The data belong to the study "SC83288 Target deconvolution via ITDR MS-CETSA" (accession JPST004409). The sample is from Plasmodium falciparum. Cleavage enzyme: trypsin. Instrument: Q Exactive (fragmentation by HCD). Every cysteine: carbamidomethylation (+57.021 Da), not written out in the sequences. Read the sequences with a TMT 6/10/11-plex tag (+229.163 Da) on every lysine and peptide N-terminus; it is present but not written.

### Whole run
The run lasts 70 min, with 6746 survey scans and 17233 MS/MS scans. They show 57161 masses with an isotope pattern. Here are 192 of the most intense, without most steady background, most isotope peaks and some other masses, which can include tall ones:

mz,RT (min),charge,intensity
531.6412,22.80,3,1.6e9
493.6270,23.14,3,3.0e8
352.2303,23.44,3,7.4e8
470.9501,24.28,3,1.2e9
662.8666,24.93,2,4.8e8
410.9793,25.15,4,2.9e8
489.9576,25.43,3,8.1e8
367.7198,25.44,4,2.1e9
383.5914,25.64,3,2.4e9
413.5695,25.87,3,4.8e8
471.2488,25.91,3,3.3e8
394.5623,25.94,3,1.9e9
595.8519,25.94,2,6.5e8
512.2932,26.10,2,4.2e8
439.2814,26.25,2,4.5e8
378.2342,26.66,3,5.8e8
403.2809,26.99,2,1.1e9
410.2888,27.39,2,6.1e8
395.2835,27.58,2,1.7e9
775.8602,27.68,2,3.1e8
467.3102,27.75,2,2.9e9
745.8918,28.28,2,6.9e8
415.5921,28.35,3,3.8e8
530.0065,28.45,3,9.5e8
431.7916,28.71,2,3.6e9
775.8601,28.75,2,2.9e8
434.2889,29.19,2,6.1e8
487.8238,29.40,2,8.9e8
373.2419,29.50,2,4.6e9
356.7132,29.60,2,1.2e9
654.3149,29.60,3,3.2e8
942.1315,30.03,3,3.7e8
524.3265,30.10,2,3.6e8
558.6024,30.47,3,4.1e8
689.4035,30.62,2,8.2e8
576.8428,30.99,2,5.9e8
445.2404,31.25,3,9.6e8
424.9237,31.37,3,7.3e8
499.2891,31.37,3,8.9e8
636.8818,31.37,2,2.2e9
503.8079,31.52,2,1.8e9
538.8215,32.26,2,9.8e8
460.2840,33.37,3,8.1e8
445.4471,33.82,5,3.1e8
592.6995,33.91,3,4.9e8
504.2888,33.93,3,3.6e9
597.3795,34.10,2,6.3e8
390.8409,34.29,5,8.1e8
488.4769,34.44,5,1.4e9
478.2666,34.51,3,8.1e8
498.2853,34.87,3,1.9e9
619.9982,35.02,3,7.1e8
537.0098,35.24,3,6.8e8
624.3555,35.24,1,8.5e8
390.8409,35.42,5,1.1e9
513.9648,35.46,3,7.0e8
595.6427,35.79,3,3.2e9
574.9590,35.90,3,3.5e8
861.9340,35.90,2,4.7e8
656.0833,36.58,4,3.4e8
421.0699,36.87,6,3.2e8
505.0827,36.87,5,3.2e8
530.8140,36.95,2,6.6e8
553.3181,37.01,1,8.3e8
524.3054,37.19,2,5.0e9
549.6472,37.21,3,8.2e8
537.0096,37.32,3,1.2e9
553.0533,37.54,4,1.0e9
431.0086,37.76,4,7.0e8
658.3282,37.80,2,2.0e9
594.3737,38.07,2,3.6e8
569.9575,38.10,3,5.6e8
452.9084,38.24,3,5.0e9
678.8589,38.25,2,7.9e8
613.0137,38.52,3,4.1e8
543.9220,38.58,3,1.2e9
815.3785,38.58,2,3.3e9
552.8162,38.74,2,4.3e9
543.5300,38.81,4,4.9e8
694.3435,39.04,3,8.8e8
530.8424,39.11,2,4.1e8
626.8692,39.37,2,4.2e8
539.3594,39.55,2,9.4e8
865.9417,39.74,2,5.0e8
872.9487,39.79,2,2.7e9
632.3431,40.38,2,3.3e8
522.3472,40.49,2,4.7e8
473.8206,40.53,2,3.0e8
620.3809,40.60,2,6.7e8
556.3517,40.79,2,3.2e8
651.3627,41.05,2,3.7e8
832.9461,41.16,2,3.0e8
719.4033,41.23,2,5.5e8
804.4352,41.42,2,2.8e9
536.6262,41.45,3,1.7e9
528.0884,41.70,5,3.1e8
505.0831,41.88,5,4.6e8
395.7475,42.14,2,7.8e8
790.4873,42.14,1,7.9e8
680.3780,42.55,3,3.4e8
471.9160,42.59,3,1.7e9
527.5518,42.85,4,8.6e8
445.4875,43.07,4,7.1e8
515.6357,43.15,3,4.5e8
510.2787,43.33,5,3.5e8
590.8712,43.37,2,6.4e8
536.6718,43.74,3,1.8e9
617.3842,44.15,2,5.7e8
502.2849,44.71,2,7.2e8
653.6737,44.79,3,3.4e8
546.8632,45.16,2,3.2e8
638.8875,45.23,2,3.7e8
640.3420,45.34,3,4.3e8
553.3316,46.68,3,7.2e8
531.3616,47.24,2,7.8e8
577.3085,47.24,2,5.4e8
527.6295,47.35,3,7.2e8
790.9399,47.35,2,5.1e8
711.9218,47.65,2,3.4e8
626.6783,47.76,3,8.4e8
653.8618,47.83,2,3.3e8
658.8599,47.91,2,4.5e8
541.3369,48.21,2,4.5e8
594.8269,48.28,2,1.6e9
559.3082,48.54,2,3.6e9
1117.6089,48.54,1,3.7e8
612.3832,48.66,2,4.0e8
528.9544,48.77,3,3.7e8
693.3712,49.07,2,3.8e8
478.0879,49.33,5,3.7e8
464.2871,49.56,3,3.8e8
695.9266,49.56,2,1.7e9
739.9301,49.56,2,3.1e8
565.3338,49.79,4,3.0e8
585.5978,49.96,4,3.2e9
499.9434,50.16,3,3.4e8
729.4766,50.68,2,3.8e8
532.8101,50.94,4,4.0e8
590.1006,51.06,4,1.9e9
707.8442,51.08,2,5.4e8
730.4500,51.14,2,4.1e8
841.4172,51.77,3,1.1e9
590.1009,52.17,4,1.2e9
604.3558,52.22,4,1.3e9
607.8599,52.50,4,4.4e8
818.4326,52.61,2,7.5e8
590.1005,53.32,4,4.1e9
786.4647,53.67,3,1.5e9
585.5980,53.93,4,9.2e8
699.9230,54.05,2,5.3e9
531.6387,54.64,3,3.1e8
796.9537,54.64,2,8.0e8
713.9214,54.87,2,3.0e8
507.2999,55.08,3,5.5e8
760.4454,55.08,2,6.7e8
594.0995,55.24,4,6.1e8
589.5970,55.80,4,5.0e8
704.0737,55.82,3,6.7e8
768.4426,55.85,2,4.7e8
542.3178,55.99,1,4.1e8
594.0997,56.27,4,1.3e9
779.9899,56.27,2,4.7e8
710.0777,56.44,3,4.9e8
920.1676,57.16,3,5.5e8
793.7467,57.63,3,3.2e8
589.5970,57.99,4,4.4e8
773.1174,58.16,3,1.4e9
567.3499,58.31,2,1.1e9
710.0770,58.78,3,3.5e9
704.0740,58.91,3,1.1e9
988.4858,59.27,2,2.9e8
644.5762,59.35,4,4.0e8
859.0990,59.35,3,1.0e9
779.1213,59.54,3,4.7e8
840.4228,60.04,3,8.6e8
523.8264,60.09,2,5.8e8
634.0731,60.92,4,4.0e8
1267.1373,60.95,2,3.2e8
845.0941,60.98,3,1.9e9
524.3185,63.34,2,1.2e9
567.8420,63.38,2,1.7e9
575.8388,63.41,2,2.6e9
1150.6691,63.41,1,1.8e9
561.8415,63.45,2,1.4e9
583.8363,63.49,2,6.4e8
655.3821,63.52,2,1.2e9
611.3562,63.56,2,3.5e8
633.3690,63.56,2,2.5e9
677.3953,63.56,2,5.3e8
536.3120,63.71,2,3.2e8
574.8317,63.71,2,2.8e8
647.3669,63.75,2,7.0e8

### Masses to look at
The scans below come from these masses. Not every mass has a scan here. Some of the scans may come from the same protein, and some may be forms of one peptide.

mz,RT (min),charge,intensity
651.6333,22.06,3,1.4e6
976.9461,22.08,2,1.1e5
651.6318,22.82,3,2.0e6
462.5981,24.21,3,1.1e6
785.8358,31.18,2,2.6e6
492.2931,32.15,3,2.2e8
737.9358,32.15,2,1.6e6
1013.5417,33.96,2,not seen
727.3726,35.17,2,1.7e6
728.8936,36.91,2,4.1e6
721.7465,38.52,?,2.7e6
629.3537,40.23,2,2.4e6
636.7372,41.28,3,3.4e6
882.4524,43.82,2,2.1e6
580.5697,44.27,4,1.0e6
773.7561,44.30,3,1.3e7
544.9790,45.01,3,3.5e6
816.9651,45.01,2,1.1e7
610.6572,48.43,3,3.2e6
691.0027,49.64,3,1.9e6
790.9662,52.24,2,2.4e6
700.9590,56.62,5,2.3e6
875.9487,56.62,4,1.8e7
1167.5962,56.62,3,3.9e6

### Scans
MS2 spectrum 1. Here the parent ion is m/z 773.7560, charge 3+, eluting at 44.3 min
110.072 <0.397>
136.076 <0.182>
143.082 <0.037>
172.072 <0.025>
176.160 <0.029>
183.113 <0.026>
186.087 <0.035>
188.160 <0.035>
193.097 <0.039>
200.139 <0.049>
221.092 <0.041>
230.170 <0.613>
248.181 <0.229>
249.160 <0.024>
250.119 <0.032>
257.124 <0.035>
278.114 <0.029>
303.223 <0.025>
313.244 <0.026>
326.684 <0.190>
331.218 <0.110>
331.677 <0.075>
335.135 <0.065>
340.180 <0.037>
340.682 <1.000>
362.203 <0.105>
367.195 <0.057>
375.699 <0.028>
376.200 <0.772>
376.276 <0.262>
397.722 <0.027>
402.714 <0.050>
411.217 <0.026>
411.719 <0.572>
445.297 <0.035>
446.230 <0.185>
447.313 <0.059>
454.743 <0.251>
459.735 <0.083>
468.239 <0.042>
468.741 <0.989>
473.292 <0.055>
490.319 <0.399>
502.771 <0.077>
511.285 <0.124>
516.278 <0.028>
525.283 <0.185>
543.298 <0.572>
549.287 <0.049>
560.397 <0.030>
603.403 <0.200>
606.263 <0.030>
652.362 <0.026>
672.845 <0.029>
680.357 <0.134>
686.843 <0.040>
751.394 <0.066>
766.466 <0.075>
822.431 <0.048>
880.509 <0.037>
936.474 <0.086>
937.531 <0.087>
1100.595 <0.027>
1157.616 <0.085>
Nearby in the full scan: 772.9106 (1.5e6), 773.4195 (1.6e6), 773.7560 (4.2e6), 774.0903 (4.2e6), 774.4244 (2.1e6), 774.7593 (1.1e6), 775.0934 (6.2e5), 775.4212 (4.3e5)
Best match: TPDHAANIIGYGNYINK
ID confidence: very strong, 99%
Protein: Serine-repeat antigen protein 6 (SERA6, Q26015)
Fragment assignments:
  340.68 b4^2
  468.74 b7^2
  376.20 b5^2
  230.17 tag ion
  411.72 b6^2
  543.30 b3
  490.32 y2
  110.07 H immonium
  376.28 y1
  603.40 y3
  525.28 b8^2
  136.08 Y immonium
  680.36 b4
  331.22 b1
  937.53 y6
  936.47 b7
  1157.62 y8
  459.74 b7-H2O^2
  331.68 b4-H2O^2
  766.47 y4
  751.39 b5
  335.14 int YGN
  367.20 b5-H2O^2
  473.29 y2-NH3
  402.71 b6-H2O^2
  822.43 b6
  221.09 int GY
  193.10 int GY-CO
  143.08 int AA
  880.51 y5
  257.12 int AAN
  186.09 int AN
  250.12 int NY-CO
  606.26 int PDHAAN
  278.11 int NY
  516.28 b8-H2O^2
  1100.60 y7
  652.36 a4
  303.22 a1
  172.07 int GN

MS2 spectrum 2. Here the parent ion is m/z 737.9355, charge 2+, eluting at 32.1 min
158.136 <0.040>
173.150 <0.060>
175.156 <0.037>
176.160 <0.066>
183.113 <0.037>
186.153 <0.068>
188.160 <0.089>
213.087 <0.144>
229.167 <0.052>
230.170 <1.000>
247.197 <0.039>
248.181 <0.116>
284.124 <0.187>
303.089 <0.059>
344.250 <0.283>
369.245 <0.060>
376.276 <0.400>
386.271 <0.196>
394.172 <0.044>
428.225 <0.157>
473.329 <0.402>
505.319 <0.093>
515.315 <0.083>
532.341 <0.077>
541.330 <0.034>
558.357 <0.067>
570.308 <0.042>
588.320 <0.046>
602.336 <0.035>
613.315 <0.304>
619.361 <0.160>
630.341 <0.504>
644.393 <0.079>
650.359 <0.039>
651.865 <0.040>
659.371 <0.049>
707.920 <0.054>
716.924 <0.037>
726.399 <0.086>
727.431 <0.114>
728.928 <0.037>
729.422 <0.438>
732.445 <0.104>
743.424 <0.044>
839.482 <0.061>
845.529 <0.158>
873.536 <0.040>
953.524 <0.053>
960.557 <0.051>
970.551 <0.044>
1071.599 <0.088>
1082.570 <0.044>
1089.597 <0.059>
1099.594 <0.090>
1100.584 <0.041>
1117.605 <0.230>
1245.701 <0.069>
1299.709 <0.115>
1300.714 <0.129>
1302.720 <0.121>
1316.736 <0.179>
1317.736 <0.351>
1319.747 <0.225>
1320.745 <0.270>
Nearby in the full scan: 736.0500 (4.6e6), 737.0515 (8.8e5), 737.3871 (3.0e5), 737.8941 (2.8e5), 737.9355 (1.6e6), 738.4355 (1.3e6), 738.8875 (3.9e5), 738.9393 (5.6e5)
Best match: REDILNEK
ID confidence: very strong, 99%
Protein: asparagine--tRNA ligase (PF3D7_0211800, O96198)
Fragment assignments:
  230.17 tag ion
  630.34 b3
  729.42 prec-NH3^2
  376.28 y1
  613.32 b3-NH3
  386.27 b1
  619.36 y3
  845.53 y5
  732.45 y4
  505.32 y2
  1099.59 b7
  1071.60 a7
  726.40 b4-NH3
  515.32 b2
  839.48 b5-NH3
  1089.60 y7
  953.52 b6-NH3
  960.56 y6
  743.42 b4
  1082.57 b7-NH3
  970.55 b6
  728.93 prec-H2O^2

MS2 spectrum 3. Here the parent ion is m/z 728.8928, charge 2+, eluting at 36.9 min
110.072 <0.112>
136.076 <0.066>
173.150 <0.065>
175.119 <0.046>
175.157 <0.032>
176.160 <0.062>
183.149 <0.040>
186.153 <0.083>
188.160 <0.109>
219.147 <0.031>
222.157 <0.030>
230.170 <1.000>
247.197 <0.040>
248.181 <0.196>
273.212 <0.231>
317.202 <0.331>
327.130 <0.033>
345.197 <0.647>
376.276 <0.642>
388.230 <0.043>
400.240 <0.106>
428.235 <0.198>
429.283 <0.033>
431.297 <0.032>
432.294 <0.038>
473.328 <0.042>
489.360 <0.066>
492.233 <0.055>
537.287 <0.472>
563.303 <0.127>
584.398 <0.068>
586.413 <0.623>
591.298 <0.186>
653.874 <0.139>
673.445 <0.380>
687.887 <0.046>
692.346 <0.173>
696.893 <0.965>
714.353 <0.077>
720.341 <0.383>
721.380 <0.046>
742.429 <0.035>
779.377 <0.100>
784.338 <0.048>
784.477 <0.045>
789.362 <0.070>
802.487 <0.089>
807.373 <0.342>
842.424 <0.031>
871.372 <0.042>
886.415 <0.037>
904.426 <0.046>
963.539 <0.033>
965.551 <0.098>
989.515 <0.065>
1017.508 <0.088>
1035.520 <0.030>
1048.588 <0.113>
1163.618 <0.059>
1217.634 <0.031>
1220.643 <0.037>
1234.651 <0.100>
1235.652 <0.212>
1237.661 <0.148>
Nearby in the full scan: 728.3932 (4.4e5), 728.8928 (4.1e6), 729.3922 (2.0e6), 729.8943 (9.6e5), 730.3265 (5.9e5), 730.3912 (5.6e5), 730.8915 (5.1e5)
Best match: DM(ox)YESPIK
ID confidence: very strong, 99%
Protein: Serine-repeat antigen protein 6 (SERA6, Q26015)
Fragment assignments:
  230.17 tag ion
  696.89 prec-CH4SO^2
  345.20 b1
  376.28 y1
  586.41 y3
  720.34 b4-CH4SO
  673.45 y4
  807.37 b5-CH4SO
  317.20 a1
  428.24 b2-CH4SO
  591.30 b3-CH4SO
  1048.59 y7-CH4SO
  965.55 y6
  802.49 y5
  1017.51 b7-CH4SO
  136.08 Y immonium
  489.36 y2
  492.23 b2
  784.34 b4
  904.43 b6-CH4SO
  784.48 y5-H2O
  871.37 b5

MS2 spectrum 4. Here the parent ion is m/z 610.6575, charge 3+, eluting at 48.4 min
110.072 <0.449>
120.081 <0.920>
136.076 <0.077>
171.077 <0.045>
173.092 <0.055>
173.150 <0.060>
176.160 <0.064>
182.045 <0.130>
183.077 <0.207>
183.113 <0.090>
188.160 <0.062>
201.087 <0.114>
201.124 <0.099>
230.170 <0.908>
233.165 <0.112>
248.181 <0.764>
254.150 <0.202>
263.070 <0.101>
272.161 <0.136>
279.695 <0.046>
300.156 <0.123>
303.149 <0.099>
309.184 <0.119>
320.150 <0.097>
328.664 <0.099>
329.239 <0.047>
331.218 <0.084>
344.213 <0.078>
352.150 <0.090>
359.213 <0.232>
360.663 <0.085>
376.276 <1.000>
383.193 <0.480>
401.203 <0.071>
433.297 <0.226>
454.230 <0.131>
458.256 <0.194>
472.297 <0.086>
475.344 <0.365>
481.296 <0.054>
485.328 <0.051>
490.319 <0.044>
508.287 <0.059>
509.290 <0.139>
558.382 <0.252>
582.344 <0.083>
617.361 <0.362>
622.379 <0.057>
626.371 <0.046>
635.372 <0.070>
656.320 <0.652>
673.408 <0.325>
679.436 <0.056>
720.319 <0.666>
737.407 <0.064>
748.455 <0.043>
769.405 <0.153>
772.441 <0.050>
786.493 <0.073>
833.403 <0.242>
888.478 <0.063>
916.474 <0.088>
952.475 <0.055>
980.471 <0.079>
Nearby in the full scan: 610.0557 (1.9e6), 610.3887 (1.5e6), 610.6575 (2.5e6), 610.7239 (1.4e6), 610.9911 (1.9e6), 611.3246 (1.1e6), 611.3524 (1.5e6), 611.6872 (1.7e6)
Best match: NNM(ox)DLFIDM(ox)VK
ID confidence: very strong, 99%
Protein: Serine-repeat antigen protein 6 (SERA6, Q26015)
Fragment assignments:
  376.28 y1
  120.08 F immonium
  230.17 tag ion
  720.32 b4
  656.32 b4-CH4SO
  475.34 y2
  673.41 y4-CH4SO
  558.38 y3-CH4SO
  833.40 b5
  458.26 b2
  769.41 b5-CH4SO
  916.47 b6-CH4SO
  980.47 b6
  344.21 b1
  786.49 y5-CH4SO
  737.41 y4
  622.38 y3
  952.48 a6

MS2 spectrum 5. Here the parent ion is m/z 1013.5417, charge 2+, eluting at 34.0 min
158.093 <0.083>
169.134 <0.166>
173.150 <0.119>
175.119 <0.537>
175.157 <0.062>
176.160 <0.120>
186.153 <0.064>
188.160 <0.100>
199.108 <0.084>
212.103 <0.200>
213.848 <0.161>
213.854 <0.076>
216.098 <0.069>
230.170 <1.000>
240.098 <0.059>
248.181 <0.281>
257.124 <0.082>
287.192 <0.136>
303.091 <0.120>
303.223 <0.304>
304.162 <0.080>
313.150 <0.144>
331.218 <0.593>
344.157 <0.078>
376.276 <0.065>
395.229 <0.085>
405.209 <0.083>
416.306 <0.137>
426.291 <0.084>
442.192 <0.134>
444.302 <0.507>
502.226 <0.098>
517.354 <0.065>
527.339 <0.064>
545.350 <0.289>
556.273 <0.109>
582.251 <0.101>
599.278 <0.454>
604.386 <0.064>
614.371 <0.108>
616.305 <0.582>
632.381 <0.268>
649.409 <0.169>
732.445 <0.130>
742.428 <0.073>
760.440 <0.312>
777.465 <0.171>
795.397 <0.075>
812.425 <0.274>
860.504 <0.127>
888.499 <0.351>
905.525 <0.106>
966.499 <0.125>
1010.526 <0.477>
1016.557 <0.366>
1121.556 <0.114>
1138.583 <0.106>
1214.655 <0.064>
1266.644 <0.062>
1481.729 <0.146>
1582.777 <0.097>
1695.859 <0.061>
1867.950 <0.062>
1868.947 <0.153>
Best match: TLTSQQQPTPVPNTER
ID confidence: very strong, 99%
Protein: Kelch domain-containing protein, putative (PF3D7_1125800, Q8IIA6)
Fragment assignments:
  230.17 tag ion
  331.22 b1
  616.31 y5
  175.12 y1
  444.30 b2
  1010.53 y9
  599.28 y5-NH3
  1016.56 b7
  888.50 b6
  760.44 b5
  303.22 a1
  545.35 b3
  812.43 y7
  632.38 b4
  212.10 int PN
  1481.73 y13
  313.15 int PNT
  416.31 a2
  442.19 int PNTE
  732.45 a5
  860.50 a6
  1121.56 y10-NH3
  614.37 b4-H2O
  1138.58 y10
  502.23 y4-NH3
  1582.78 y14
  395.23 int PTPV
  426.29 b2-H2O
  199.11 int PT
  405.21 y3
  158.09 y1-NH3
  257.12 int QQ
  304.16 y2
  344.16 int SQQ
  795.40 y7-NH3
  742.43 b5-H2O
  216.10 int SQ
  517.35 a3
  604.39 a4
  527.34 b3-H2O
  1214.66 b9
  1266.64 y11
  1695.86 y15

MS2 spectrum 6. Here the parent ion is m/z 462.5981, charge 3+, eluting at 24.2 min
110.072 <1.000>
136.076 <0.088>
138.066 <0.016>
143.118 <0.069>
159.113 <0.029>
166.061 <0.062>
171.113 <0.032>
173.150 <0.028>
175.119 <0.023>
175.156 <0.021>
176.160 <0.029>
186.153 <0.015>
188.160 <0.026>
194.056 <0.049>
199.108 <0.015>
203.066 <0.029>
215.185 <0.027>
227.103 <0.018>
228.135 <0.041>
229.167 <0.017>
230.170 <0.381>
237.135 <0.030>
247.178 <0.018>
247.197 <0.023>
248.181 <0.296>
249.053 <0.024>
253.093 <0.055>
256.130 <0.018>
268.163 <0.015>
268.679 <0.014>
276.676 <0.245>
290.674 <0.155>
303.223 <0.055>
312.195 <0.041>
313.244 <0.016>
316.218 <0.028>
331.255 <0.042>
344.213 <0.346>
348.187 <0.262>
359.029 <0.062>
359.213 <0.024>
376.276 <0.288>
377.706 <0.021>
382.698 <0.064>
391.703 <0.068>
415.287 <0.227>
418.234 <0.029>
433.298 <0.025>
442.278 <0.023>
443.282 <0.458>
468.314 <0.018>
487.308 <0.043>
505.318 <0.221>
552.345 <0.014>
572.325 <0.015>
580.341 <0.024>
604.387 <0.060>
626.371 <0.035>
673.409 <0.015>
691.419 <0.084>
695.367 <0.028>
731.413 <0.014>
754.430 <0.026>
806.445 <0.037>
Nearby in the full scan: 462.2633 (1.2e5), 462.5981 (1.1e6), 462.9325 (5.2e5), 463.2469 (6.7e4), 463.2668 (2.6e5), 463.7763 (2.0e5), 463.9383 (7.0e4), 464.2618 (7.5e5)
Best match: NVHN(deam)SVEK
ID confidence: very strong, 99%
Protein: Serine-repeat antigen protein 6 (SERA6, Q26015)
Fragment assignments:
  110.07 H immonium
  443.28 b2
  230.17 tag ion
  344.21 b1
  376.28 y1
  348.19 b4^2
  415.29 a2
  505.32 y2
  290.67 b3^2
  691.42 y4
  391.70 b5^2
  382.70 b5-H2O^2
  604.39 y3
  253.09 int HN(deam)
  487.31 y2-H2O
  806.45 y5
  237.14 int VH
  203.07 int N(deam)S
  316.22 a1
  695.37 b4
  580.34 b3
  673.41 y4-H2O
  552.35 a3

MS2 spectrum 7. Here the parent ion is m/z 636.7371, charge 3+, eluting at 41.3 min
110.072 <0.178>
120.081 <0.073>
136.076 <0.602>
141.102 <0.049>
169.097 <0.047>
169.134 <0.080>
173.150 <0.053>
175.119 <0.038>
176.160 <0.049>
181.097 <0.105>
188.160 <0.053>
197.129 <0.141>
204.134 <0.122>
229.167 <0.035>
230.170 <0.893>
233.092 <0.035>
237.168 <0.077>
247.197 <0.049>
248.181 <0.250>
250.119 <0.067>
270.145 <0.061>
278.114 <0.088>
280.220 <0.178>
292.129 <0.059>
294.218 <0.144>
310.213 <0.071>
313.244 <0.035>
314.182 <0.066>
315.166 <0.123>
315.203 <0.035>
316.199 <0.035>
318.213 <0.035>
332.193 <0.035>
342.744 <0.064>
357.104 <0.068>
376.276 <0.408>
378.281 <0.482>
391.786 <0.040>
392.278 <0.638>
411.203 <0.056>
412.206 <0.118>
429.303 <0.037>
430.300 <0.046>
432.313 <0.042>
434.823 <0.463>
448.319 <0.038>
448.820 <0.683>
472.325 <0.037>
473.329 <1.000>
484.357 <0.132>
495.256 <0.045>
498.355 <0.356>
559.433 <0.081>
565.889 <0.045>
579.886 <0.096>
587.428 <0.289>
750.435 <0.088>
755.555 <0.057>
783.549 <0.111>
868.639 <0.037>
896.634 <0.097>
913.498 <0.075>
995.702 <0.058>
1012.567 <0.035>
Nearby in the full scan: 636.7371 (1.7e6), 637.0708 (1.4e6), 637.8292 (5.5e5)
Best match: KPVIVYNYPK
ID confidence: very strong, 99%
Protein: asparagine--tRNA ligase (PF3D7_0211800, O96198)
Fragment assignments:
  473.33 y2
  230.17 tag ion
  448.82 b4^2
  392.28 b3^2
  136.08 Y immonium
  376.28 y1
  498.36 b5^2
  587.43 b1
  294.22 b1^2
  197.13 int PV
  783.55 b3
  896.63 b4
  579.89 b6^2
  750.44 y4
  278.11 int YN
  559.43 a1
  169.13 int PV-CO
  237.17 y2^2
  913.50 y5
  310.21 int PVI
  250.12 int YN-CO
  342.74 b2^2
  995.70 b5
  755.56 a3
  868.64 a4
  1012.57 y6

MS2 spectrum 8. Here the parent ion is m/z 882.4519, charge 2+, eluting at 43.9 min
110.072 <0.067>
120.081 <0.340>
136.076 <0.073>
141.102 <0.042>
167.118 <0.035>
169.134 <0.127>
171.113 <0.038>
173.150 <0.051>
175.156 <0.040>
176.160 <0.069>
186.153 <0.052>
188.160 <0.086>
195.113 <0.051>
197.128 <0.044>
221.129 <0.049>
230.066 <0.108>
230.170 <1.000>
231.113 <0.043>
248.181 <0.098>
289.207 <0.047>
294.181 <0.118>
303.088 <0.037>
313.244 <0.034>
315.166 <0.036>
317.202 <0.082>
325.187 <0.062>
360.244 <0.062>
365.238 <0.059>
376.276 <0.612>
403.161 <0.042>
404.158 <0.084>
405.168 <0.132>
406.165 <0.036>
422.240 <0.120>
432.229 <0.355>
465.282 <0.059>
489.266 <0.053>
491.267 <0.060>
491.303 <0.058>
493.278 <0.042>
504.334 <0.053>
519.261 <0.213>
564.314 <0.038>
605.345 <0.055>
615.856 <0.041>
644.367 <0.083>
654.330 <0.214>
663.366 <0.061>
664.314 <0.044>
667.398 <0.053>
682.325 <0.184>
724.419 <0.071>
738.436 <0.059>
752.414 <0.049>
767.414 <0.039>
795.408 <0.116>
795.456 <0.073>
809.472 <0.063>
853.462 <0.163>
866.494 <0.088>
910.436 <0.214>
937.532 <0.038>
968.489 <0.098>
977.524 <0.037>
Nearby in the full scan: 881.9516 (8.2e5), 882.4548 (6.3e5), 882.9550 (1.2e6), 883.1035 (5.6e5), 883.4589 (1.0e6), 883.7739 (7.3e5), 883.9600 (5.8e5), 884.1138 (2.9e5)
Best match: SDSYLN(deam)TFNDK selected as M+1
ID confidence: strong, 90%
Protein: Serine-repeat antigen protein 6 (SERA6, Q26015)
Fragment assignments:
  230.17 tag ion
  376.28 y1
  432.23 b2
  120.08 F immonium
  654.33 a4
  910.44 b6
  519.26 b3
  682.33 b4
  853.46 y5
  795.41 b5
  968.49 y6
  317.20 b1
  136.08 Y immonium
  491.27 a3
  491.30 y2
  605.35 y3
  752.41 y4
  289.21 a1
  664.31 b4-H2O
  767.41 a5

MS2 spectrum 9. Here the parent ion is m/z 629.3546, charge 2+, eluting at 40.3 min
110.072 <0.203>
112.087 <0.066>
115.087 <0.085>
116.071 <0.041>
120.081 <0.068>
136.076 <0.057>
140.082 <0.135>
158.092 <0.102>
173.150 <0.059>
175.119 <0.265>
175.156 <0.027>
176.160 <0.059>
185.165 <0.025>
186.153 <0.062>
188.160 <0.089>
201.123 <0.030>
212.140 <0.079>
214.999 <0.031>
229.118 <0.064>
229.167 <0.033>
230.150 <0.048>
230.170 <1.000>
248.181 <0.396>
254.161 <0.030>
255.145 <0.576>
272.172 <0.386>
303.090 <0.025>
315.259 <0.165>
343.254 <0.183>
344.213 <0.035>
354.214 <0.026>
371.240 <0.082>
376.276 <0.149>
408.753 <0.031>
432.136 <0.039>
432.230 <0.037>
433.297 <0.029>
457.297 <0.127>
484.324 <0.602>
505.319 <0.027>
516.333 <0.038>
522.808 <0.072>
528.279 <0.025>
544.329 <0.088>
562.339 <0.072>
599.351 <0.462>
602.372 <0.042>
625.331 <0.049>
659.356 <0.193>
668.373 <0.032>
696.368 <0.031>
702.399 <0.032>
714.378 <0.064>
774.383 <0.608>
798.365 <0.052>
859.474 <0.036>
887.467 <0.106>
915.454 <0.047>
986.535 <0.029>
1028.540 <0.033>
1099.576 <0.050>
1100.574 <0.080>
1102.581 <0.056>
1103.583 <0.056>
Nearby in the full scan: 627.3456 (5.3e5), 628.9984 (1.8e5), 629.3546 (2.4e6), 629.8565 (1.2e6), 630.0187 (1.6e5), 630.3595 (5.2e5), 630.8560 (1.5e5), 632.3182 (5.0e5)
Best match: LNSN(deam)DIVPR
ID confidence: very strong, 99%
Protein: Kelch domain-containing protein, putative (PF3D7_1125800, Q8IIA6)
Fragment assignments:
  230.17 tag ion
  774.38 b5
  484.32 y4
  255.15 y2-NH3
  599.35 y5
  272.17 y2
  175.12 y1
  659.36 b4
  343.25 b1
  315.26 a1
  457.30 b2
  887.47 b6
  158.09 y1-NH3
  544.33 b3
  371.24 y3
  112.09 R-NH3 immonium
  229.12 int DI
  714.38 y6
  915.45 y8
  432.14 int NSN(deam)D
  516.33 a3
  859.47 a6
  696.37 y6-H2O
  254.16 y2-H2O
  201.12 int DI-CO
  986.54 b7
  354.21 y3-NH3

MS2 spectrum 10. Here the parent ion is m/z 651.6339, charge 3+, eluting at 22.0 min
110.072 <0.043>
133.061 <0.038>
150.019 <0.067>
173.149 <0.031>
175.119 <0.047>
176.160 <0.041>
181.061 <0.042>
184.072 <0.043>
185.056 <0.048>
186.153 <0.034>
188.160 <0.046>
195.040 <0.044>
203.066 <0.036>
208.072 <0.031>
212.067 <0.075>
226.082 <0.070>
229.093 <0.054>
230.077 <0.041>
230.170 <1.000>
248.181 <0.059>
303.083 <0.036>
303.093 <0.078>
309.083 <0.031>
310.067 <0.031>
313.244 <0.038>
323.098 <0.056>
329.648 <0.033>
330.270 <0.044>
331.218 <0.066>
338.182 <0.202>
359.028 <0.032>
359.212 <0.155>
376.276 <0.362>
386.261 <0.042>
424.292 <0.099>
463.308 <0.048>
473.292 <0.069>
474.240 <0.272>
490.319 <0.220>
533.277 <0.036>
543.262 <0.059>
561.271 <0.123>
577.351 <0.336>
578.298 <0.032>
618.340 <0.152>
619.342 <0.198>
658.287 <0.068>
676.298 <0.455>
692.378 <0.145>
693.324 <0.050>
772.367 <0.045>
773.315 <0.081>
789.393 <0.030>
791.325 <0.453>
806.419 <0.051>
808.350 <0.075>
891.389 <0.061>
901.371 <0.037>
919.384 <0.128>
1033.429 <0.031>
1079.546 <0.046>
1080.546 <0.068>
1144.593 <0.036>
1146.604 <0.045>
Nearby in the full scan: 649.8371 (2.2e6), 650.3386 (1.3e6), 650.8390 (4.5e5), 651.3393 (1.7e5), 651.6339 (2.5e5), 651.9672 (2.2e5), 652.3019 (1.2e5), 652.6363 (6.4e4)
Best match: EN(deam)SDDQNNNDSNK
ID confidence: very strong, 99%
Protein: Serine-repeat antigen protein 6 (SERA6, Q26015)
Fragment assignments:
  230.17 tag ion
  676.30 b4
  791.33 b5
  376.28 y1
  577.35 y3
  474.24 b2
  490.32 y2
  338.18 y4-NH3^2
  359.21 b1
  692.38 y4
  919.38 b6
  561.27 b3
  773.32 b5-H2O
  473.29 y2-NH3
  658.29 b4-H2O
  331.22 a1
  891.39 a6
  543.26 b3-H2O
  229.09 int NN
  806.42 y5
  185.06 int N(deam)S-H2O
  230.08 int ND
  901.37 b6-H2O
  533.28 a3
  203.07 int N(deam)S
  1033.43 b7
  789.39 y5-NH3

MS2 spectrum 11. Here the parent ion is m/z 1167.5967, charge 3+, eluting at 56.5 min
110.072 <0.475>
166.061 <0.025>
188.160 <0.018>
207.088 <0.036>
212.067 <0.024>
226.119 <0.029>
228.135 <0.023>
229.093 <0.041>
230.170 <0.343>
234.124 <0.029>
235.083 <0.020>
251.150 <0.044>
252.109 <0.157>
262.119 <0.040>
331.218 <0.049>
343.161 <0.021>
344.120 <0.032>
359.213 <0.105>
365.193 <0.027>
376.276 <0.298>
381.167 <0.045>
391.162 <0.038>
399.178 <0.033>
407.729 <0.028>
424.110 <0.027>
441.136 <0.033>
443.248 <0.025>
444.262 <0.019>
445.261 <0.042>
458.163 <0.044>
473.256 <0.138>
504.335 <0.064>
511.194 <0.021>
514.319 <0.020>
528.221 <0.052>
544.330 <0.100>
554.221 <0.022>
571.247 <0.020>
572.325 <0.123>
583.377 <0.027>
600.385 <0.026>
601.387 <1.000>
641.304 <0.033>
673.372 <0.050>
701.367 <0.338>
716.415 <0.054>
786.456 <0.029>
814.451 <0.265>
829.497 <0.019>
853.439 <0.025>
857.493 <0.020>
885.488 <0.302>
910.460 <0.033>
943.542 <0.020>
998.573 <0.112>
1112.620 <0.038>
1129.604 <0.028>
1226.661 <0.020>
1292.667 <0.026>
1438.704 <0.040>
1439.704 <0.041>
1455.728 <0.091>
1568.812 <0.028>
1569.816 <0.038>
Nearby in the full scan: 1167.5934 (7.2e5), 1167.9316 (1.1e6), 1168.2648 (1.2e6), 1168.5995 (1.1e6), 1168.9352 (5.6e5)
Best match: ENVELALNNNDIHNFEIYGENLDPQK
ID confidence: very strong, 99%
Protein: asparagine--tRNA ligase (PF3D7_0211800, O96198)
Fragment assignments:
  601.39 y3
  110.07 H immonium
  230.17 tag ion
  701.37 b4
  885.49 b6
  376.28 y1
  814.45 b5
  252.11 int HN
  473.26 b2
  572.33 b3
  998.57 b7
  359.21 b1
  544.33 a3
  1455.73 b11
  504.34 y2
  716.42 y4
  528.22 int HNFE
  673.37 a4
  331.22 a1
  251.15 int IH
  458.16 int NNND
  445.26 a2
  229.09 int NN
  1439.70 b11-NH3 13C
  262.12 int NF
  1438.70 b11-NH3
  1569.82 b12 13C
  1112.62 b8
  391.16 int NFE
  910.46 b14^2
  399.18 int HNF
  344.12 int NND
  786.46 a5
  234.12 int NF-CO
  226.12 int PQ
  1568.81 b12
  1129.60 y8
  365.19 int IHN
  583.38 y3-H2O
  1292.67 y9
  853.44 b13^2
  228.14 int LN
  343.16 int NVE
  857.49 a6
  943.54 y6
  1226.66 b9
  829.50 y5

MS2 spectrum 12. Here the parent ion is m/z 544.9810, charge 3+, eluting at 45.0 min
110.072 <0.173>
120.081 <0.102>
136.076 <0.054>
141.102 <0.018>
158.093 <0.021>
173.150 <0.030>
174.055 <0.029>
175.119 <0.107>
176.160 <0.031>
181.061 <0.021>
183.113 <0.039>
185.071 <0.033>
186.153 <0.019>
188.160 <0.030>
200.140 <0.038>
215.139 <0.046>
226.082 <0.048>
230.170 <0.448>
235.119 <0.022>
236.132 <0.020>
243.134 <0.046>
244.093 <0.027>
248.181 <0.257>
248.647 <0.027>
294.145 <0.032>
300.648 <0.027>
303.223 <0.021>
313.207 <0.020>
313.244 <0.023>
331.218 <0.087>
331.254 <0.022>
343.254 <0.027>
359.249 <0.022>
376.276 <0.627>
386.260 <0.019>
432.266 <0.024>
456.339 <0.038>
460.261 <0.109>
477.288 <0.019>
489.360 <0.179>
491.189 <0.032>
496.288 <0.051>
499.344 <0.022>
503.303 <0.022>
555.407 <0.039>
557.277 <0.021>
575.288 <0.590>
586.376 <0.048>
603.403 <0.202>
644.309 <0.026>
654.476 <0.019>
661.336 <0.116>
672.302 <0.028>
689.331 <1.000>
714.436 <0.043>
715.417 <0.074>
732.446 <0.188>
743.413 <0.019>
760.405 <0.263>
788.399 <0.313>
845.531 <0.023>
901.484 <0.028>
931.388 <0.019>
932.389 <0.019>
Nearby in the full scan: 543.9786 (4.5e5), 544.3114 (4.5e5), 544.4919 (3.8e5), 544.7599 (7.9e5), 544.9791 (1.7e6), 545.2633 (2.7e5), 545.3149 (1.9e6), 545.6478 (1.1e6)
Best match: TEDNVIENLK
ID confidence: very strong, 99%
Protein: Kelch domain-containing protein, putative (PF3D7_1125800, Q8IIA6)
Fragment assignments:
  689.33 b4
  376.28 y1
  575.29 b3
  230.17 tag ion
  788.40 b5
  760.41 a5
  603.40 y3
  732.45 y4
  489.36 y2
  661.34 a4
  460.26 b2
  331.22 b1
  715.42 y4-NH3
  586.38 y3-NH3
  226.08 int EN-H2O
  215.14 int IE-CO
  243.13 int IE
  714.44 y4-H2O
  672.30 b4-NH3
  901.48 b6
  244.09 int EN
  432.27 a2
  845.53 y5
  359.25 y1-NH3
  557.28 b3-H2O
  303.22 a1

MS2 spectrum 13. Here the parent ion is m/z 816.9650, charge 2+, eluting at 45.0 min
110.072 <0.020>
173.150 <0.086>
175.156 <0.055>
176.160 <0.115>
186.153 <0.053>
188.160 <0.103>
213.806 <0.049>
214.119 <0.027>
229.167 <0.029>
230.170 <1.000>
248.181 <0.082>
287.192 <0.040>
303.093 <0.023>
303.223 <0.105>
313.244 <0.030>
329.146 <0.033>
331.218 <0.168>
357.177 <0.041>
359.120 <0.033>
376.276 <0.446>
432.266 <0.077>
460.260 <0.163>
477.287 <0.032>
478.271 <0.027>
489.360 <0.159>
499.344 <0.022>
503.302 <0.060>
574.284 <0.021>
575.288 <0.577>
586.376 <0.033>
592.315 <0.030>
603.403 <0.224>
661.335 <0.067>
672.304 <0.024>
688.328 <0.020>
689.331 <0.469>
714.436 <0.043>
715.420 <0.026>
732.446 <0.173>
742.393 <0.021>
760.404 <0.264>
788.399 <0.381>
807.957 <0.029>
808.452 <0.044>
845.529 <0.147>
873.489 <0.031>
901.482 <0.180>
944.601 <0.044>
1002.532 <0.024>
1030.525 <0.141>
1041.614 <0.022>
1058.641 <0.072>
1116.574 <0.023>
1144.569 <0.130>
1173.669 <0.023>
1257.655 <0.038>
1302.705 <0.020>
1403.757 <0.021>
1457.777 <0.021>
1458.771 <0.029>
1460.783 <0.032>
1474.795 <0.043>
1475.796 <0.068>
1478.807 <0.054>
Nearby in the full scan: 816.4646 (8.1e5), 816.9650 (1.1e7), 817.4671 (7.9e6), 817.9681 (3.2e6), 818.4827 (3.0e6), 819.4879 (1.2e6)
Same neutral mass as scan 12, at another charge and at about the same time. Shared peaks include that scan's b4, b5, b6, y1, y2, y3, y4 and y5.
Best match: TEDNVIENLK
ID confidence: very strong, 99%
Protein: Kelch domain-containing protein, putative (PF3D7_1125800, Q8IIA6)
Fragment assignments:
  230.17 tag ion
  575.29 b3
  689.33 b4
  376.28 y1
  788.40 b5
  760.40 a5
  603.40 y3
  901.48 b6
  732.45 y4
  331.22 b1
  460.26 b2
  489.36 y2
  845.53 y5
  1030.53 b7
  1144.57 b8
  303.22 a1
  432.27 a2
  1058.64 y7
  661.34 a4
  808.45 prec-NH3^2
  944.60 y6
  714.44 y4-H2O
  357.18 int IEN
  1257.66 b9
  359.12 int EDN
  329.15 int DNV
  586.38 y3-NH3
  873.49 a6
  807.96 prec-H2O^2
  214.12 int NV
  715.42 y4-NH3
  1002.53 a7
  672.30 b4-NH3
  1116.57 a8
  1173.67 y8
  1041.61 y7-NH3
  1302.71 y9

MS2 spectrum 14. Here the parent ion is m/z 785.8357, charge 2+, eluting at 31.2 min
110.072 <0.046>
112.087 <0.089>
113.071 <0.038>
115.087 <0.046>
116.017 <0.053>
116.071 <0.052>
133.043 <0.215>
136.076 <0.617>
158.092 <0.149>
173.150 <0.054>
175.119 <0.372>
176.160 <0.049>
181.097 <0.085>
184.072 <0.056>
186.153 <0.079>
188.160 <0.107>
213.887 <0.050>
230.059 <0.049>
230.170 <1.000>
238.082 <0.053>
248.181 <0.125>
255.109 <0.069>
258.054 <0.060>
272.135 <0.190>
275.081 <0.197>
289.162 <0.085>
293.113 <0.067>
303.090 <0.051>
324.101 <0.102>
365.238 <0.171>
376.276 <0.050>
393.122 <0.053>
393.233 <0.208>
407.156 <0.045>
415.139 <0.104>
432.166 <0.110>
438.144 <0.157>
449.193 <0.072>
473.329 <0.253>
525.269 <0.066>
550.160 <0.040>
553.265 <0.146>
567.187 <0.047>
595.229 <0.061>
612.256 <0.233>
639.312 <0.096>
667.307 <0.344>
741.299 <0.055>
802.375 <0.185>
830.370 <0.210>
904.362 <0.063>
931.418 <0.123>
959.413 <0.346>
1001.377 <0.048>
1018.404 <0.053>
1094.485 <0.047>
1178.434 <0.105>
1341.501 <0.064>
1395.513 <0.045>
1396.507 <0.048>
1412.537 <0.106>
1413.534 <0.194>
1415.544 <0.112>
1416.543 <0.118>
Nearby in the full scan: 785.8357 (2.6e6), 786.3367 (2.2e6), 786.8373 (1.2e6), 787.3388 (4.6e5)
Best match: YCNYEYCNR
ID confidence: very strong, 99%
Protein: Serine-repeat antigen protein 6 (SERA6, Q26015)
Fragment assignments:
  230.17 tag ion
  136.08 Y immonium
  175.12 y1
  959.41 b5
  667.31 b3
  612.26 y4
  133.04 C(cam) immonium
  830.37 b4
  393.23 b1
  275.08 int CN
  272.14 y2-NH3
  802.38 a4
  365.24 a1
  438.14 int CNY
  158.09 y1-NH3
  553.27 b2
  931.42 a5
  432.17 y3-NH3
  1178.43 y8
  324.10 int YC
  639.31 a3
  112.09 R-NH3 immonium
  289.16 y2
  449.19 y3
  293.11 int YE
  525.27 a2
  904.36 y6
  595.23 y4-NH3
  741.30 y5
  1018.40 y7
  1001.38 y7-NH3
  567.19 int CNYE
  407.16 int NYE

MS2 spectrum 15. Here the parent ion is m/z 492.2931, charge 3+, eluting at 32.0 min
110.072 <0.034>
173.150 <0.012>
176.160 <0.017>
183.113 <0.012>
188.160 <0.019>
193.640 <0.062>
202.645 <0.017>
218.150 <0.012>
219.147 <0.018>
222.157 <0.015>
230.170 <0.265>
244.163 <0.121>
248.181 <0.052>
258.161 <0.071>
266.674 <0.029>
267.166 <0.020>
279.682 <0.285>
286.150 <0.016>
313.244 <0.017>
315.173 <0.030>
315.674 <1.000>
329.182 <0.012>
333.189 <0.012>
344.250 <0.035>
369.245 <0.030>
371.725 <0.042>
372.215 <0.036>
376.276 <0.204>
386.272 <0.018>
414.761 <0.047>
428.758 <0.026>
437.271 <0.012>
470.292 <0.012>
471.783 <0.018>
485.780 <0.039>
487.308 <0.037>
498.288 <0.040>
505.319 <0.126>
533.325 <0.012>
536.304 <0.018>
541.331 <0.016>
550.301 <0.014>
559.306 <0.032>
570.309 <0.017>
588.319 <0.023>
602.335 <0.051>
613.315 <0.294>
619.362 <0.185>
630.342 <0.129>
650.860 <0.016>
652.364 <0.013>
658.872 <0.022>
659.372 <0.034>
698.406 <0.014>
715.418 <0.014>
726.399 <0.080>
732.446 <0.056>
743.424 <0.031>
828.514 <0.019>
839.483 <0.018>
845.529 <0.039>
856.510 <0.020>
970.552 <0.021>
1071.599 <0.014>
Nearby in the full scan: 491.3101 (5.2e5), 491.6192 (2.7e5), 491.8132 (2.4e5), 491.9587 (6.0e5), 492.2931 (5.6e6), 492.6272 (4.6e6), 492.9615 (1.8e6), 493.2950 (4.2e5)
Same neutral mass as scan 2, at another charge and at about the same time. The peaks in common include that scan's b3, b4, b6, y1, y2, y3, y4 and y5.
Best match: REDILNEK
ID confidence: very strong, 99%
Protein: asparagine--tRNA ligase (PF3D7_0211800, O96198)
Fragment assignments:
  315.67 b3^2
  613.32 b3-NH3
  230.17 tag ion
  376.28 y1
  619.36 y3
  630.34 b3
  505.32 y2
  726.40 b4-NH3
  258.16 b2^2
  193.64 b1^2
  732.45 y4
  498.29 b2-NH3
  845.53 y5
  485.78 b6^2
  487.31 y2-H2O
  372.22 b4^2
  743.42 b4
  428.76 b5^2
  970.55 b6
  856.51 b5
  828.51 a5
  839.48 b5-NH3
  386.27 b1
  715.42 y4-NH3
  1071.60 y7-H2O
  550.30 b7^2

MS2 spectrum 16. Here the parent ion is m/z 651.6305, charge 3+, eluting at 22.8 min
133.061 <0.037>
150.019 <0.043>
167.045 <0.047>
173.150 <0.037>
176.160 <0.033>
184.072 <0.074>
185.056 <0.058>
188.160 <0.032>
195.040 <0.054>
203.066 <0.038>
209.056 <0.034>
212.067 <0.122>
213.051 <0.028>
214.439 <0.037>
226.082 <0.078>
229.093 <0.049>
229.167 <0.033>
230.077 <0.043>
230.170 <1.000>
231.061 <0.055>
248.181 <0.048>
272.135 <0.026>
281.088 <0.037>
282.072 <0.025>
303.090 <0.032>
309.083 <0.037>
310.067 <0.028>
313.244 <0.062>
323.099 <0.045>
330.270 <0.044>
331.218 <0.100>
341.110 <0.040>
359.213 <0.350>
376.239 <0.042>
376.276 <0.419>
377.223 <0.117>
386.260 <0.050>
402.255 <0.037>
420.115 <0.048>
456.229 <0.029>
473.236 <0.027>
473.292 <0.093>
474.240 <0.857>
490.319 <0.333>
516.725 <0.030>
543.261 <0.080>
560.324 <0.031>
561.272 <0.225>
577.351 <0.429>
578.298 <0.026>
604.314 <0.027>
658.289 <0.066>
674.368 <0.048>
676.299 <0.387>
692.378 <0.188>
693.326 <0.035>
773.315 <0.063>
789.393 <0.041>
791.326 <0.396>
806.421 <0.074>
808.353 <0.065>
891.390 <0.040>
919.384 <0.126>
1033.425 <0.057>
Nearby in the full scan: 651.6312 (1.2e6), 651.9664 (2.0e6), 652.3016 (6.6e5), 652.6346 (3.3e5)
Same precursor as scan 10. Shared peaks include scan 10's b5, b6, b7, y1, y2, y3, y4 and y5.
Best match: EN(deam)SDDQNNNDSNK
ID confidence: very strong, 99%
Protein: Serine-repeat antigen protein 6 (SERA6, Q26015)
Fragment assignments:
  230.17 tag ion
  474.24 b2
  577.35 y3
  376.28 y1
  791.33 b5
  676.30 b4
  359.21 b1
  490.32 y2
  561.27 b3
  692.38 y4
  919.38 b6
  331.22 a1
  473.29 y2-NH3
  543.26 b3-H2O
  806.42 y5
  658.29 b4-H2O
  773.32 b5-H2O
  185.06 int N(deam)S-H2O
  1033.43 b7
  231.06 int DD
  229.09 int NN
  674.37 y4-H2O
  230.08 int ND
  789.39 y5-NH3
  891.39 a6
  203.07 int N(deam)S
  560.32 y3-NH3
  456.23 b2-H2O

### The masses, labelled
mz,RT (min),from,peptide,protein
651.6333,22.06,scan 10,EN(deam)SDDQNNNDSNK,SERA6
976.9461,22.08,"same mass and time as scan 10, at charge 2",EN(deam)SDDQNNNDSNK,SERA6
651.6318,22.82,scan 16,EN(deam)SDDQNNNDSNK,SERA6
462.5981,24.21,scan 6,NVHN(deam)SVEK,SERA6
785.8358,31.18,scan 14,YCNYEYCNR,SERA6
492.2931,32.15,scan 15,REDILNEK,asparagine--tRNA ligase (O96198)
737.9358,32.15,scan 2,REDILNEK,asparagine--tRNA ligase (O96198)
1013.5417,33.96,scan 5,TLTSQQQPTPVPNTER,"Kelch domain-containing protein, putative (Q8IIA6)"
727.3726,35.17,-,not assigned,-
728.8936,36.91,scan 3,DM(ox)YESPIK,SERA6
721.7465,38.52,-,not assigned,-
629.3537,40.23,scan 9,LNSN(deam)DIVPR,"Kelch domain-containing protein, putative (Q8IIA6)"
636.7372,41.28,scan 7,KPVIVYNYPK,asparagine--tRNA ligase (O96198)
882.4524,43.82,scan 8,SDSYLN(deam)TFNDK selected as M+1,SERA6
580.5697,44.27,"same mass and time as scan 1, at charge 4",TPDHAANIIGYGNYINK,SERA6
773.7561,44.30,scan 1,TPDHAANIIGYGNYINK,SERA6
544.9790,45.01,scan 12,TEDNVIENLK,"Kelch domain-containing protein, putative (Q8IIA6)"
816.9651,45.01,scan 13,TEDNVIENLK,"Kelch domain-containing protein, putative (Q8IIA6)"
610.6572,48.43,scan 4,NNM(ox)DLFIDM(ox)VK,SERA6
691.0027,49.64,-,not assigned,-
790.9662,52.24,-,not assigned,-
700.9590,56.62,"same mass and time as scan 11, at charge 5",ENVELALNNNDIHNFEIYGENLDPQK,asparagine--tRNA ligase (O96198)
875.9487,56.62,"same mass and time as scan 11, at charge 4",ENVELALNNNDIHNFEIYGENLDPQK,asparagine--tRNA ligase (O96198)
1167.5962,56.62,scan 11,ENVELALNNNDIHNFEIYGENLDPQK,asparagine--tRNA ligase (O96198)

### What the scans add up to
- Scans 1, 3, 4, 6, 8, 10, 14 and 16: 7 peptides of Serine-repeat antigen protein 6 (SERA6, Q26015). These scans cover residues 513-523, 546-558, 589-596, 624-632, 771-781, 817-833 and 950-957 of its 1041 residues.
- Scans 2, 7, 11 and 15: 3 peptides of asparagine--tRNA ligase (PF3D7_0211800, O96198). These scans cover residues 168-193, 290-297 and 496-505 of its 610 residues.
- Scans 5, 9, 12 and 13: 3 peptides of Kelch domain-containing protein, putative (PF3D7_1125800, Q8IIA6). These scans cover residues 41-66 and 225-233 of its 592 residues.